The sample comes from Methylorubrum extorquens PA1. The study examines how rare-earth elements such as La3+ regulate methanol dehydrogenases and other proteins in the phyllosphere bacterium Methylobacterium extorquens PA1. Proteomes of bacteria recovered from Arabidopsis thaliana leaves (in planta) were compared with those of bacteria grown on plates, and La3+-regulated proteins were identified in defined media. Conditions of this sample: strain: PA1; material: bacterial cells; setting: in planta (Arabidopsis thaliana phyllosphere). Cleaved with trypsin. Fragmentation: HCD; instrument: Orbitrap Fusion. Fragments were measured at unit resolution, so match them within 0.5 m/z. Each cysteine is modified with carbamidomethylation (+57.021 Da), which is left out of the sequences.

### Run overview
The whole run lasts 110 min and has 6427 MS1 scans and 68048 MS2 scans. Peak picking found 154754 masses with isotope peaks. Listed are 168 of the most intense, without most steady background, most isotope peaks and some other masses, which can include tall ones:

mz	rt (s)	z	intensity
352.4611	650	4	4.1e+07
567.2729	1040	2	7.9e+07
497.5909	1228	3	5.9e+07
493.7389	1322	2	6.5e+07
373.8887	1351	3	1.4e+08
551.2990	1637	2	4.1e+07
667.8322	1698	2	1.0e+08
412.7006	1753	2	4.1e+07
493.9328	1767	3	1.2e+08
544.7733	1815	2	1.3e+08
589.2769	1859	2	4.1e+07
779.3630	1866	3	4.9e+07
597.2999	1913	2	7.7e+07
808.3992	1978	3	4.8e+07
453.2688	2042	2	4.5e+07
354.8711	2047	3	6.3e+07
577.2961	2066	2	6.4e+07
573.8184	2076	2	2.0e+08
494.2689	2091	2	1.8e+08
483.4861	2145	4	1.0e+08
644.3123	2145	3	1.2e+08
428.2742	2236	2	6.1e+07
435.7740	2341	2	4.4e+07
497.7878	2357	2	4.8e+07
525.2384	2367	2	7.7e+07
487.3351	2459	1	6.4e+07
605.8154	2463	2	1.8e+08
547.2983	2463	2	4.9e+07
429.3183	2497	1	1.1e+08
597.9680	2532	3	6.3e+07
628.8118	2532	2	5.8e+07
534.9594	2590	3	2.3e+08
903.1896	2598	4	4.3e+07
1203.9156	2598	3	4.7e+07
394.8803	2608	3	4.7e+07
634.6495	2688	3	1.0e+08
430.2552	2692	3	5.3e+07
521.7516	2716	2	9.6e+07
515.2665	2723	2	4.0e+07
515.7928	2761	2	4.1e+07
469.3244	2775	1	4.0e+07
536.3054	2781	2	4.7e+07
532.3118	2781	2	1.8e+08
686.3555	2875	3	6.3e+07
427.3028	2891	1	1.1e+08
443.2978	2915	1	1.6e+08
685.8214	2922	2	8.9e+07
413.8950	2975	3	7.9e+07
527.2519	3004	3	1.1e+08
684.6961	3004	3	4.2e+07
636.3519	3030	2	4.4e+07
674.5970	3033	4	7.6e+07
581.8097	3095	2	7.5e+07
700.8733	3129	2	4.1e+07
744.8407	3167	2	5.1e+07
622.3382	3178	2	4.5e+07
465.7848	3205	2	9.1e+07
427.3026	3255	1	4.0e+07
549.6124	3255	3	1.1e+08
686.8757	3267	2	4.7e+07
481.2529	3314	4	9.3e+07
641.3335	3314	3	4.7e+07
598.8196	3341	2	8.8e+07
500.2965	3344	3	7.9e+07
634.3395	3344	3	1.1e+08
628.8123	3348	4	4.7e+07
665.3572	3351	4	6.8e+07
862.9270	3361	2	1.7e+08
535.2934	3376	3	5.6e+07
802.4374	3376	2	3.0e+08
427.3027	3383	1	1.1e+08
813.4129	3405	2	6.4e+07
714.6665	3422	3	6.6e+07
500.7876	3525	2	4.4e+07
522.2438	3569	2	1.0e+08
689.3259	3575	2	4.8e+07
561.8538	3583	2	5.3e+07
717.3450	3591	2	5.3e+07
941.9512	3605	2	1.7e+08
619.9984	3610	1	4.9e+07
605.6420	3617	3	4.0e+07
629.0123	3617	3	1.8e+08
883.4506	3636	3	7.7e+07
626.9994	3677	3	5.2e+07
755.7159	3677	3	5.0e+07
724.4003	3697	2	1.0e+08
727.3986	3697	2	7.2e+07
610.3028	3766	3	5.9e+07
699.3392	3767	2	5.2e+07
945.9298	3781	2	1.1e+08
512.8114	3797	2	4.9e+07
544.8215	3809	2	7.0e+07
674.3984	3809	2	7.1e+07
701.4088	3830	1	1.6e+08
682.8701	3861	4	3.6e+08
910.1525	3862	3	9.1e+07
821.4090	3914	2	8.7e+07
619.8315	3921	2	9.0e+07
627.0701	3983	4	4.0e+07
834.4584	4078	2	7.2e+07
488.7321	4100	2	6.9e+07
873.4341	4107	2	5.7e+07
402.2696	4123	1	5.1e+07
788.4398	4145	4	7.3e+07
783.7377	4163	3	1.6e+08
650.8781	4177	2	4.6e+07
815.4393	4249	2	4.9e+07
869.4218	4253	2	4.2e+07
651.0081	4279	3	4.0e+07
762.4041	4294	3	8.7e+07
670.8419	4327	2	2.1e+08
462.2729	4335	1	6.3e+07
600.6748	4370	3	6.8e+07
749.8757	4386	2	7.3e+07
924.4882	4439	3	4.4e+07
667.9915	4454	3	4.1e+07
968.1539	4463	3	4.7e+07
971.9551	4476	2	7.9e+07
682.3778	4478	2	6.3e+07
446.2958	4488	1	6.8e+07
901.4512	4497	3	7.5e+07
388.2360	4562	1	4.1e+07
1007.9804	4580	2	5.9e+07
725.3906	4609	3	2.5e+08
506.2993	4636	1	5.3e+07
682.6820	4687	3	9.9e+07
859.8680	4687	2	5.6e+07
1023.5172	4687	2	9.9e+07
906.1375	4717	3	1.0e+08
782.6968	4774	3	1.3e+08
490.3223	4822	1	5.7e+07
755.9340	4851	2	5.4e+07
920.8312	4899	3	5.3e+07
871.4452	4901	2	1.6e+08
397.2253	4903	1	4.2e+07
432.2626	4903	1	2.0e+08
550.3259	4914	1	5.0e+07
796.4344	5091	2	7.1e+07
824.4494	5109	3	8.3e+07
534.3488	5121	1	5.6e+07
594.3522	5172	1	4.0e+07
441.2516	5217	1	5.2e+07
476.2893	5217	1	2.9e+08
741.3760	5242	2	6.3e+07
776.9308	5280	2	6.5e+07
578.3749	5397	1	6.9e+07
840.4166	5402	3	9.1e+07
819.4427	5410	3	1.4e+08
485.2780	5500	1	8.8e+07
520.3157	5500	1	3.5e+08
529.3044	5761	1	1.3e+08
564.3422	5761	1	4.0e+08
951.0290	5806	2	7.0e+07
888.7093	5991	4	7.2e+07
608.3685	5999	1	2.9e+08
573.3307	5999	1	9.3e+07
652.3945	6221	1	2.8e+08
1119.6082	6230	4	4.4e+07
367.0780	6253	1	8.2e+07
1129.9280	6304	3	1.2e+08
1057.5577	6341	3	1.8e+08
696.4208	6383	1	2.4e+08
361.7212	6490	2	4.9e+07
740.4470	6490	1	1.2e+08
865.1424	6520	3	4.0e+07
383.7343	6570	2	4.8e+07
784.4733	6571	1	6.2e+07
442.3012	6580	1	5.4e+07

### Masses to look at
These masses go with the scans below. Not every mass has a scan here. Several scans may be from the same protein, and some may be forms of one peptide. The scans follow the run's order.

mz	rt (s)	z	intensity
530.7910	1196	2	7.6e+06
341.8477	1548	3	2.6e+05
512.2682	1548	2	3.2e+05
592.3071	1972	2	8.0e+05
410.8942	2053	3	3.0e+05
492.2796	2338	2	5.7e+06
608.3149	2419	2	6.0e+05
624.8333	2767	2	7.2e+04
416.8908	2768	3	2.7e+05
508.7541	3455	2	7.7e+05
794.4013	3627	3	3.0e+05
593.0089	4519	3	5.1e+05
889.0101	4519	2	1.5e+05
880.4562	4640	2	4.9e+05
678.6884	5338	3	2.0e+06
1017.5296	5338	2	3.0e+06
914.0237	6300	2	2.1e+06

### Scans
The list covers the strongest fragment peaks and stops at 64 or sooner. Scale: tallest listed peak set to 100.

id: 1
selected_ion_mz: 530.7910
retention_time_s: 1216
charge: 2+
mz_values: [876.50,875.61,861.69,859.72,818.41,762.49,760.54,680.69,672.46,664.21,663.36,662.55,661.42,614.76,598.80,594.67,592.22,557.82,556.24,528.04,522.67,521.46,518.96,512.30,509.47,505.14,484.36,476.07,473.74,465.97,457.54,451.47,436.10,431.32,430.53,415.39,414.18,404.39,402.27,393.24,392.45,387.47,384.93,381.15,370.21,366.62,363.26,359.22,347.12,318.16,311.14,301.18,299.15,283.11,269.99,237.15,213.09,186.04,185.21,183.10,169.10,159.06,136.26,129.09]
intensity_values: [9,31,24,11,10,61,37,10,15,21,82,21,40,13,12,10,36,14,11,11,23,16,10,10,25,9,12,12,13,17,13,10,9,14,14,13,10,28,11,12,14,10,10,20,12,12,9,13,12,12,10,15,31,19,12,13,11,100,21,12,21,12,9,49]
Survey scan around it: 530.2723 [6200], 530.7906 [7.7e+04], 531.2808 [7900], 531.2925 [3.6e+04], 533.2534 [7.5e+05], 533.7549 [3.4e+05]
Match: GQLVASTASAR - firm
From: Membrane fusion protein (MFP) family protein (BK022_07925, A0A1S1P756, Methylorubrum extorquens)
Labelled peaks:
* 404.39 = y(4)
* 505.14 = y(5)
* 592.22 = y(6)
* 663.36 = y(7)
* 762.49 = y(8)
* 875.61 = y(9)
* 186.04 = b(2)
* 299.15 = b(3)
* 556.24 = b(6)
* 169.10 = b(2)-NH3
* 381.15 = b(4)-NH3
* 370.21 = a(4)
* 664.21 = y(7) M+1
* 876.50 = y(9) M+1

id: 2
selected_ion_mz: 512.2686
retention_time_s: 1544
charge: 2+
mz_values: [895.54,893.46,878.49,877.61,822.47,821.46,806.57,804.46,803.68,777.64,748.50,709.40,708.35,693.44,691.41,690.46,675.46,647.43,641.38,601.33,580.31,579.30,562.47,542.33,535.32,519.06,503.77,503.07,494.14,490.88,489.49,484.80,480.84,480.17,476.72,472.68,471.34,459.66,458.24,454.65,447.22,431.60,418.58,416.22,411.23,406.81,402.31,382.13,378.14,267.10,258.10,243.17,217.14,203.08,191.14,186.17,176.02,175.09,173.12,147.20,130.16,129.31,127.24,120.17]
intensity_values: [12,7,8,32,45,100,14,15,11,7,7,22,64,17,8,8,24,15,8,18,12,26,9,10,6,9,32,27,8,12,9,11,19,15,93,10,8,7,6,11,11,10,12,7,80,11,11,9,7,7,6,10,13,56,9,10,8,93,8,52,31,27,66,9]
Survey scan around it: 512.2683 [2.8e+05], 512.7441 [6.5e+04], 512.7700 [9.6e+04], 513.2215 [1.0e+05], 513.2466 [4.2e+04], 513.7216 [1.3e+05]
Match: AMIERFEK - firm
From: Large ribosomal subunit protein uL4 (rplD, A9W4Q2, Methylorubrum extorquens)
Labelled peaks:
* 147.20 = y(1)
* 579.30 = y(4)
* 708.35 = y(5)
* 821.46 = y(6)
* 411.23 = y(6)^2+
* 476.72 = y(7)^2+
* 203.08 = b(2)
* 601.33 = b(5)
* 748.50 = b(6)
* 258.10 = y(2)-H2O
* 804.46 = y(6)-NH3
* 175.09 = a(2)
* 120.17 = immonium F
* 580.31 = y(4) M+1
* 709.40 = y(5) M+1
* 822.47 = y(6) M+1

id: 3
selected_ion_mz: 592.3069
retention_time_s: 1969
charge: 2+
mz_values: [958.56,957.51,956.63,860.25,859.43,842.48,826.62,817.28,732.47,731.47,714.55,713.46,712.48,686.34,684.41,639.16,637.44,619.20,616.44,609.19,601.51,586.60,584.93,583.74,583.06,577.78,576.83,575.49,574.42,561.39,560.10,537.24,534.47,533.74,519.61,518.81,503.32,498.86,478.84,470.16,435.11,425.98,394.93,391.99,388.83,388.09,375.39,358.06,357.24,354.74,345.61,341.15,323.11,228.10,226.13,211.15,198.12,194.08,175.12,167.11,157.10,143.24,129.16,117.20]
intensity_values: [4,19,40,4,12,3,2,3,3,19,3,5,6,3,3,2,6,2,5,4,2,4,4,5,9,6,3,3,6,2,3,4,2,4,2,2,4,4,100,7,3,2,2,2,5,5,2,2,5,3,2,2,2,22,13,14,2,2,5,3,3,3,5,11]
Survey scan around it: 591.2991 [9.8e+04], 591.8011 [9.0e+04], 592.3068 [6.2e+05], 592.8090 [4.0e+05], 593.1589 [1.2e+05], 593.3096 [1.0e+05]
Match: VQPQDIDNVR - firm
From: Membrane fusion protein (MFP) family protein (BK022_07925, A0A1S1P756, Methylorubrum extorquens)
Labelled peaks:
* 175.12 = y(1)
* 388.09 = y(3)
* 503.32 = y(4)
* 616.44 = y(5)
* 731.47 = y(6)
* 859.43 = y(7)
* 956.63 = y(8)
* 478.84 = y(8)^2+
* 228.10 = b(2)
* 157.10 = y(1)-H2O
* 842.48 = y(7)-NH3
* 211.15 = b(2)-NH3
* 435.11 = b(4)-H2O
* 583.06 = p-H2O^2+
* 732.47 = y(6) M+1
* 860.25 = y(7) M+1
* 957.51 = y(8) M+1

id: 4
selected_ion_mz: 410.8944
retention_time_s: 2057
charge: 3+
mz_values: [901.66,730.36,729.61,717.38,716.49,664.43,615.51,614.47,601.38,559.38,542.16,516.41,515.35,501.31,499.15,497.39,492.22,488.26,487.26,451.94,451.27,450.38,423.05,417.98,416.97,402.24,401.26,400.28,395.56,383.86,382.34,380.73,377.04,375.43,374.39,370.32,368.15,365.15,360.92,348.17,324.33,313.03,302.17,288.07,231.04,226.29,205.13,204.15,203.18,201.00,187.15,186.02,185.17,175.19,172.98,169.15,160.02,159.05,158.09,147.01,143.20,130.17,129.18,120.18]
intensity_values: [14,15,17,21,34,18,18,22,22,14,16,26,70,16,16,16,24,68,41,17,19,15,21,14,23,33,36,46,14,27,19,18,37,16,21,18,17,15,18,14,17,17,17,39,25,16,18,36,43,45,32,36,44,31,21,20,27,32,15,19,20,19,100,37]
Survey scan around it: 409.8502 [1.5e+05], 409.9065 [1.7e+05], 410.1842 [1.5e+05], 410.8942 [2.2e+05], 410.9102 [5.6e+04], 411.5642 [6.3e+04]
Match: TEVGKDLAEIR - firm
From: Membrane fusion protein (MFP) family protein (BK022_07925, A0A1S1P756, Methylorubrum extorquens)
Labelled peaks:
* 175.19 = y(1)
* 288.07 = y(2)
* 488.26 = y(4)
* 601.38 = y(5)
* 716.49 = y(6)
* 423.05 = y(7)^2+
* 901.66 = y(8)
* 451.27 = y(8)^2+
* 231.04 = b(2)
* 515.35 = b(5)
* 158.09 = y(1)-NH3
* 203.18 = a(2)
* 302.17 = a(3)
* 516.41 = b(5) M+1

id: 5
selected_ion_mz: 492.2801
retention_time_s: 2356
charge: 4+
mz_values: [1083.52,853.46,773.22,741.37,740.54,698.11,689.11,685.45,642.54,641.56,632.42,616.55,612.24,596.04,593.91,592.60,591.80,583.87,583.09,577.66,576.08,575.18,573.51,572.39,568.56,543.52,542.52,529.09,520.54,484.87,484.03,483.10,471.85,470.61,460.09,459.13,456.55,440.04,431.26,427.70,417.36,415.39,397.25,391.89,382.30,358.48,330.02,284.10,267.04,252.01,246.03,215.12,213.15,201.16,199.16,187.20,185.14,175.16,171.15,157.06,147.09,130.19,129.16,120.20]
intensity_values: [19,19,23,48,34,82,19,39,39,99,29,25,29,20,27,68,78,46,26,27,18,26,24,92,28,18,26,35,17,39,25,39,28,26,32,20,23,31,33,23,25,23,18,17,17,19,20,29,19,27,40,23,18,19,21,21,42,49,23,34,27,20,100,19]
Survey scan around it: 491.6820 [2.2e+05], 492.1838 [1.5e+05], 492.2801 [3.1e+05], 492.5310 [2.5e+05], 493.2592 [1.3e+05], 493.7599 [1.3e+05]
Match: AKASTLIVVDDIKVDNHK - firm
From: Large ribosomal subunit protein uL4 (rplD, A9W4Q2, Methylorubrum extorquens)
Labelled peaks:
* 147.09 = y(1)
* 284.10 = y(2)
* 612.24 = y(5)
* 740.54 = y(6)
* 853.46 = y(7)
* 484.87 = y(8)^2+
* 1083.52 = y(9)
* 542.52 = y(9)^2+
* 591.80 = y(10)^2+
* 641.56 = y(11)^2+
* 698.11 = y(12)^2+
* 459.13 = b(5)
* 572.39 = b(6)
* 685.45 = b(7)
* 129.16 = y(1)-H2O
* 632.42 = y(11)-H2O^2+ or y(17)^3+
* 573.51 = b(6) M+1

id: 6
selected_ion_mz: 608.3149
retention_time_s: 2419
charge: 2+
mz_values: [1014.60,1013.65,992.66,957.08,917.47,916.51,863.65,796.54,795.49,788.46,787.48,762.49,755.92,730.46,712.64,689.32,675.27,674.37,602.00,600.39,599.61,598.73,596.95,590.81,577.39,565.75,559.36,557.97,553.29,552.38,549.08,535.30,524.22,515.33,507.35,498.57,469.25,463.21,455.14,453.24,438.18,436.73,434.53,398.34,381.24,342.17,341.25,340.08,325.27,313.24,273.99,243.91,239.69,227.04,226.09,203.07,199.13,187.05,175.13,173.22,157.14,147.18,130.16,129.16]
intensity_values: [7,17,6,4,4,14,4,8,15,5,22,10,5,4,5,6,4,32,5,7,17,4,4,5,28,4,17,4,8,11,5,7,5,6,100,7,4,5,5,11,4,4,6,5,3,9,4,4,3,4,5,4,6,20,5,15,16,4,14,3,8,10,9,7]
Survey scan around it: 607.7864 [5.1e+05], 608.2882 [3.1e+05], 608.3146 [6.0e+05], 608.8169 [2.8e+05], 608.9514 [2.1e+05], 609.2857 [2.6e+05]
Match: TTPEIDGEVVR - firm
From: Membrane fusion protein (MFP) family protein (BK022_07925, A0A1S1P756, Methylorubrum extorquens)
Labelled peaks:
* 559.36 = y(5)
* 674.37 = y(6)
* 787.48 = y(7)
* 916.51 = y(8)
* 1013.65 = y(9)
* 507.35 = y(9)^2+
* 557.97 = y(10)^2+
* 203.07 = b(2)
* 157.14 = y(1)-H2O
* 524.22 = b(5)-H2O
* 175.13 = y(1) or a(2)
* 599.61 = p-H2O^2+
* 675.27 = y(6) M+1
* 788.46 = y(7) M+1
* 917.47 = y(8) M+1
* 1014.60 = y(9) M+1

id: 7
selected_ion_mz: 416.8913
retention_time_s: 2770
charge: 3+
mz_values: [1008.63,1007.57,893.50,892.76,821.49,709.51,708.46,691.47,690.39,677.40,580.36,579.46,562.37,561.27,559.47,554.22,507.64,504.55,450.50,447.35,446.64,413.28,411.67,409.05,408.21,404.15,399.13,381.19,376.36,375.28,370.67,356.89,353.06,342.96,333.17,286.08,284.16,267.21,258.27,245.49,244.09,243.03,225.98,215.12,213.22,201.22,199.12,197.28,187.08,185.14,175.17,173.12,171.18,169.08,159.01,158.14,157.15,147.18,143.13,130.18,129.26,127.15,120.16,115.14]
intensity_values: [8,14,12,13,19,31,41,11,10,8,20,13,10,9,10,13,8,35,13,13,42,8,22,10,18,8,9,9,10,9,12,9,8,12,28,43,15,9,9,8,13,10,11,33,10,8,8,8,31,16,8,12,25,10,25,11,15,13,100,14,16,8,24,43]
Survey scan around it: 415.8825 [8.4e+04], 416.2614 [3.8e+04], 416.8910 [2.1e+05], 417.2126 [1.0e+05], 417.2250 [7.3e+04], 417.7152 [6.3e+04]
Match: AAVDALEERFK - firm
From: Large ribosomal subunit protein uL4 (rplD, A9W4Q2, Methylorubrum extorquens)
Labelled peaks:
* 147.18 = y(1)
* 579.46 = y(4)
* 708.46 = y(5)
* 821.49 = y(6)
* 446.64 = y(7)^2+
* 1007.57 = y(8)
* 504.55 = y(8)^2+
* 143.13 = b(2)
* 562.37 = y(4)-NH3
* 115.14 = a(2)
* 120.16 = immonium F
* 1008.63 = y(8) M+1

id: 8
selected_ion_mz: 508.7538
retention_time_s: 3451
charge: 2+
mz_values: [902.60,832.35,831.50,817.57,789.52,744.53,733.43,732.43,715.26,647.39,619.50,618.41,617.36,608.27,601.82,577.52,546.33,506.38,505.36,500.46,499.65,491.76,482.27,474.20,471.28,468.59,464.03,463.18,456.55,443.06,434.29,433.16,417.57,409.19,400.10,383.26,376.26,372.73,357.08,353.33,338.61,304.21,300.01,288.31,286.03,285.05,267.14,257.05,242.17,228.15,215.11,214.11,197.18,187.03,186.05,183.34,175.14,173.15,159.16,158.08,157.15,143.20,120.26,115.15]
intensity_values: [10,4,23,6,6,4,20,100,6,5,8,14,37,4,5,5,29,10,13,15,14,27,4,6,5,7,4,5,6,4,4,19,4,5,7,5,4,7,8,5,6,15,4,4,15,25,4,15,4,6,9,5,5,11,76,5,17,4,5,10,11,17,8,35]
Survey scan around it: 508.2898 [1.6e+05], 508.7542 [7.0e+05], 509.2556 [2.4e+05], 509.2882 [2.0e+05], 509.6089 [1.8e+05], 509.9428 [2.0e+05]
Match: [Carbamyl]-AAVDALEER - good
From: Large ribosomal subunit protein uL4 (rplD, A9W4Q2, Methylorubrum extorquens)
Labelled peaks:
* 175.14 = y(1)
* 304.21 = y(2)
* 433.16 = y(3)
* 546.33 = y(4)
* 617.36 = y(5)
* 732.43 = y(6)
* 831.50 = y(7)
* 902.60 = y(8)
* 115.15 = b(1)
* 186.05 = b(2)
* 285.05 = b(3)
* 400.10 = b(4)
* 471.28 = b(5)
* 157.15 = y(1)-H2O
* 267.14 = b(3)-H2O
* 257.05 = a(3)
* 499.65 = p-H2O^2+
* 434.29 = y(3) M+1
* 618.41 = y(5) M+1
* 733.43 = y(6) M+1
* 832.35 = y(7) M+1

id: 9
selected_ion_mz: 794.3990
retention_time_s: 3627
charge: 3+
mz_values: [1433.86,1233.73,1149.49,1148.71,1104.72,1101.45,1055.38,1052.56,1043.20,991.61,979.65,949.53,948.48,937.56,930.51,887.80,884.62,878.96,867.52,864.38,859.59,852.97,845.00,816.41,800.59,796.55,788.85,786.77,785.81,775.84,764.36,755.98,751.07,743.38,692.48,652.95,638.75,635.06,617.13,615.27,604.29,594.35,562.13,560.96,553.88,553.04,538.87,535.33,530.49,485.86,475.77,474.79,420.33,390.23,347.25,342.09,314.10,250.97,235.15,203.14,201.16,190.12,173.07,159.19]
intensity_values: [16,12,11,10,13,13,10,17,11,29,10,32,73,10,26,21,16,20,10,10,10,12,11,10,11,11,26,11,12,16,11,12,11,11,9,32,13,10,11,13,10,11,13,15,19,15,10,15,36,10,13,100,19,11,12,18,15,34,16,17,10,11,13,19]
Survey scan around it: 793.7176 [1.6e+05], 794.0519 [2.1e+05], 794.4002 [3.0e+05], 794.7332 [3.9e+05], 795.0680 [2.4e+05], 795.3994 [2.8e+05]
Match: FMTVRVEQLEAEPSAMMQKR - good
From: Small ribosomal subunit protein bS6 (rpsF, A9W8G4, Methylorubrum extorquens)
Labelled peaks:
* 347.25 = y(5)^2+
* 764.36 = y(6)
* 948.48 = y(8)
* 474.79 = y(8)^2+
* 1148.71 = y(10)
* 991.61 = b(8)
* 1104.72 = b(9)
* 553.04 = b(9)^2+
* 1233.73 = b(10)
* 652.95 = b(11)^2+
* 1433.86 = b(12)
* 845.00 = b(15)^2+
* 930.51 = y(8)-H2O
* 800.59 = b(14)-H2O^2+
* 250.97 = a(2)
* 788.85 = p-H2O^3+
* 949.53 = y(8) M+1

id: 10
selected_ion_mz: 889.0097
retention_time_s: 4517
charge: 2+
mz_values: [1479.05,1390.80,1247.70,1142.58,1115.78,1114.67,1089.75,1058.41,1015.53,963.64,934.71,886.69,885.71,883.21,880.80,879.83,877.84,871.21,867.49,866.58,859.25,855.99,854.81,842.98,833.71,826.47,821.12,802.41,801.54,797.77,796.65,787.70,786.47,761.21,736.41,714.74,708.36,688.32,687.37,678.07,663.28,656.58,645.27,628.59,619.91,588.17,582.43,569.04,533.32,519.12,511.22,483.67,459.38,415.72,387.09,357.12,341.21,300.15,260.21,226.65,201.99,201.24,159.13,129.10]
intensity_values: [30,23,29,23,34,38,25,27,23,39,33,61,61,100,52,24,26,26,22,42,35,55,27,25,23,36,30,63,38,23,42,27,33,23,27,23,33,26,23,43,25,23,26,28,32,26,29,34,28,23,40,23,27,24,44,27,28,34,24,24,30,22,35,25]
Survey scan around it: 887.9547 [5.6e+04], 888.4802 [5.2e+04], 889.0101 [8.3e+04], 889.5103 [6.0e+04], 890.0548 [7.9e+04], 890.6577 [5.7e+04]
Match: SVLSYLTKPLTDQIAK - good
From: Membrane fusion protein (MFP) family protein (BK022_07925, A0A1S1P756, Methylorubrum extorquens)
Labelled peaks:
* 459.38 = y(4)
* 885.71 = y(8)
* 1114.67 = y(10)
* 1390.80 = y(12)
* 300.15 = b(3)
* 387.09 = b(4)
* 663.28 = b(6)
* 129.10 = y(1)-H2O
* 201.24 = y(2)-NH3
* 645.27 = b(6)-H2O
* 159.13 = a(2)
* 736.41 = a(7)
* 879.83 = p-H2O^2+
* 1115.78 = y(10) M+1

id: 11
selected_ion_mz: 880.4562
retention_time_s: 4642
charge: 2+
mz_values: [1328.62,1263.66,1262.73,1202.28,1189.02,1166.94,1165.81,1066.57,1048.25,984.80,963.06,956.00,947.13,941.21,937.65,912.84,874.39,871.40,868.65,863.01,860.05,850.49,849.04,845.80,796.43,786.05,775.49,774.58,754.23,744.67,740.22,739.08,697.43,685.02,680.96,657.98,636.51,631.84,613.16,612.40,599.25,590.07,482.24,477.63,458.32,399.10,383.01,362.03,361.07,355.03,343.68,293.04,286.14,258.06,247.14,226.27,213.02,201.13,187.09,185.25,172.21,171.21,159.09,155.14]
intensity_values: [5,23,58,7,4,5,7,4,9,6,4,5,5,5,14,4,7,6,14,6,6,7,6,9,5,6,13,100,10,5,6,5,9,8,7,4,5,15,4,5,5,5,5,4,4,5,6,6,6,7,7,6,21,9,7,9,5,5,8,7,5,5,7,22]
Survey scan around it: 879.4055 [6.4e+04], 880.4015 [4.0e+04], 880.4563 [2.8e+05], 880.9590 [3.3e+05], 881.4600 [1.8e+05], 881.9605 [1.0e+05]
Match: LVPGMPVESFTQIGER - firm
From: Membrane fusion protein (MFP) family protein (BK022_07925, A0A1S1P756, Methylorubrum extorquens)
Labelled peaks:
* 850.49 = y(7)
* 937.65 = y(8)
* 1066.57 = y(9)
* 1165.81 = y(10)
* 1262.73 = y(11)
* 631.84 = y(11)^2+
* 697.43 = y(12)^2+
* 774.58 = y(14)^2+
* 286.14 = y(2)-H2O
* 185.25 = a(2)
* 1166.94 = y(10) M+1
* 1263.66 = y(11) M+1

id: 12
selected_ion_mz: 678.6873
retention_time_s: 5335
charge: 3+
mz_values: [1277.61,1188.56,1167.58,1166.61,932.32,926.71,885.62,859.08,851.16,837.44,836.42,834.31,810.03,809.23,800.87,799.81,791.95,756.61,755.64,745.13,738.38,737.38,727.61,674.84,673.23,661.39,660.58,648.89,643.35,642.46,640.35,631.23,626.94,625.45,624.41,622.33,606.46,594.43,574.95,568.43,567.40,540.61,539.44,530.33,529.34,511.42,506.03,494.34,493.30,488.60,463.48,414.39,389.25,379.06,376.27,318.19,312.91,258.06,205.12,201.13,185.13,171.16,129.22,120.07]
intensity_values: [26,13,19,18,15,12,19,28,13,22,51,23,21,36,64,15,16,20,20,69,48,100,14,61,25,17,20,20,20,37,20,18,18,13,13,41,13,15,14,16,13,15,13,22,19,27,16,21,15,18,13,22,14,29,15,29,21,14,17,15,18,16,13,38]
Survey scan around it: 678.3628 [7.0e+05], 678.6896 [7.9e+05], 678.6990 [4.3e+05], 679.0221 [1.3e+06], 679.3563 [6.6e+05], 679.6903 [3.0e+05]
Match: LGLSSALIIGGSEVDENFGR - firm
From: Large ribosomal subunit protein uL4 (rplD, A9W4Q2, Methylorubrum extorquens)
Labelled peaks:
* 493.30 = y(4)
* 622.33 = y(5)
* 737.38 = y(6)
* 836.42 = y(7)
* 1166.61 = y(11)
* 171.16 = b(2)
* 529.34 = b(6)
* 642.46 = b(7)
* 755.64 = b(8)
* 463.48 = b(10)^2+
* 574.95 = y(11)-H2O^2+
* 624.41 = b(7)-H2O
* 640.35 = y(12)^2+ or b(14)-H2O^2+
* 120.07 = immonium F
* 643.35 = b(7) M+1
* 738.38 = y(6) M+1
* 837.44 = y(7) M+1

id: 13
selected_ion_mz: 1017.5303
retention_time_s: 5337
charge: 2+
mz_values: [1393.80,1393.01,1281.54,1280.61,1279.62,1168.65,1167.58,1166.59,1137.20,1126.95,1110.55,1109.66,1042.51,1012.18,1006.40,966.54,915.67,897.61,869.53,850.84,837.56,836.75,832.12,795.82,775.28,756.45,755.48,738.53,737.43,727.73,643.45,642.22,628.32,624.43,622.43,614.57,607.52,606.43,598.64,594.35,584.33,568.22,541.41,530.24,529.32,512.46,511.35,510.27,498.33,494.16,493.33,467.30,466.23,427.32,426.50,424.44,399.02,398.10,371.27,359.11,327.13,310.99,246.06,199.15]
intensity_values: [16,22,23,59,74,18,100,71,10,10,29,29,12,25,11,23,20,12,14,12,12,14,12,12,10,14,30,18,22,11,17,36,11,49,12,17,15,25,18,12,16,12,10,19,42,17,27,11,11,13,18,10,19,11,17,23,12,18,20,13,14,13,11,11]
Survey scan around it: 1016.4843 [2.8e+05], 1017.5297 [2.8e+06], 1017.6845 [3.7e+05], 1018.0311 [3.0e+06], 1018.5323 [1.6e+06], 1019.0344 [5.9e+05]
Same neutral mass as scan 12, in a different charge state and at about the same time. Recurring here: that scan's b(6), b(8), y(4), y(5) and y(11).
Match: LGLSSALIIGGSEVDENFGR - firm
From: Large ribosomal subunit protein uL4 (rplD, A9W4Q2, Methylorubrum extorquens)
Labelled peaks:
* 493.33 = y(4)
* 622.43 = y(5)
* 1109.66 = y(10)
* 1166.59 = y(11)
* 1279.62 = y(12)
* 371.27 = b(4)
* 529.32 = b(6)
* 755.48 = b(8)
* 511.35 = b(6)-H2O
* 624.43 = b(7)-H2O
* 897.61 = a(10)
* 737.43 = y(6) or b(8)-H2O
* 530.24 = b(6) M+1
* 756.45 = b(8) M+1
* 1280.61 = y(12) M+1

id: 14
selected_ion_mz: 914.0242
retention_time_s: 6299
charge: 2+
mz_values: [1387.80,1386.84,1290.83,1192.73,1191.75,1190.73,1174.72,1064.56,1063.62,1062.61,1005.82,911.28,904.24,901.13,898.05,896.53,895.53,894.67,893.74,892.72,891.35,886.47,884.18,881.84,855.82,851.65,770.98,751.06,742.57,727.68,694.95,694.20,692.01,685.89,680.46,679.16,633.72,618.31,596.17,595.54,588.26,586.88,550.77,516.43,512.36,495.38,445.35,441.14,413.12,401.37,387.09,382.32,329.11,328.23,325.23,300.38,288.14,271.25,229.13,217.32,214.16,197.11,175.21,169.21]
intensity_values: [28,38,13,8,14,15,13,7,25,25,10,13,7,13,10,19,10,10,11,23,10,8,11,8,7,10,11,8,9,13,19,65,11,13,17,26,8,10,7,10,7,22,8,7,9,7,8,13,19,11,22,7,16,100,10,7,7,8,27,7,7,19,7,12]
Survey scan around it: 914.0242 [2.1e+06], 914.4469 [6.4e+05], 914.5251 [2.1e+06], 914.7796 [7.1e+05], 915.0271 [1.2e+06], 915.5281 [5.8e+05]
Match: IDVLPVQGINVYDILR - firm
From: Large ribosomal subunit protein uL4 (rplD, A9W4Q2, Methylorubrum extorquens)
Labelled peaks:
* 175.21 = y(1)
* 288.14 = y(2)
* 401.37 = y(3)
* 516.43 = y(4)
* 1062.61 = y(9)
* 1190.73 = y(10)
* 596.17 = y(10)^2+
* 1386.84 = y(12)
* 694.20 = y(12)^2+
* 229.13 = b(2)
* 328.23 = b(3)
* 271.25 = y(2)-NH3
* 300.38 = a(3)
* 1387.80 = y(12) M+1

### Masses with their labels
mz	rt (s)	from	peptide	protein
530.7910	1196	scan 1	GQLVASTASAR	Membrane fusion protein (MFP) family protein (A0A1S1P756)
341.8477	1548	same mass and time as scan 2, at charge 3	AMIERFEK	rplD
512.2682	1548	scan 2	AMIERFEK	rplD
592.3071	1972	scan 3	VQPQDIDNVR	Membrane fusion protein (MFP) family protein (A0A1S1P756)
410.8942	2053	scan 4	TEVGKDLAEIR	Membrane fusion protein (MFP) family protein (A0A1S1P756)
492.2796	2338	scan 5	AKASTLIVVDDIKVDNHK	rplD
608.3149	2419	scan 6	TTPEIDGEVVR	Membrane fusion protein (MFP) family protein (A0A1S1P756)
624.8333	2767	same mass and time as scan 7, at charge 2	AAVDALEERFK	rplD
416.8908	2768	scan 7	AAVDALEERFK	rplD
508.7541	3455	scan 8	[Carbamyl]-AAVDALEER	rplD
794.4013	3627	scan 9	FMTVRVEQLEAEPSAMMQKR	rpsF
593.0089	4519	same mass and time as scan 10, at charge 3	SVLSYLTKPLTDQIAK	Membrane fusion protein (MFP) family protein (A0A1S1P756)
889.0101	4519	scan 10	SVLSYLTKPLTDQIAK	Membrane fusion protein (MFP) family protein (A0A1S1P756)
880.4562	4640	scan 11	LVPGMPVESFTQIGER	Membrane fusion protein (MFP) family protein (A0A1S1P756)
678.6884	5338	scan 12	LGLSSALIIGGSEVDENFGR	rplD
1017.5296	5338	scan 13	LGLSSALIIGGSEVDENFGR	rplD
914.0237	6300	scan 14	IDVLPVQGINVYDILR	rplD

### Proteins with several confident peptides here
- Scans 1, 3, 4, 6, 10 and 11: 6 peptides of Membrane fusion protein (MFP) family protein (BK022_07925, A0A1S1P756, Methylorubrum extorquens). These scans cover residues 242-252, 271-281, 345-354, 370-380 and 415-446 of its 451 residues.
- Scans 2, 5, 7, 8, 12, 13 and 14: 6 peptides of Large ribosomal subunit protein uL4 (rplD, A9W4Q2, Methylorubrum extorquens). These scans cover residues 117-134, 137-164, 172-187 and 196-206 of its 206 residues.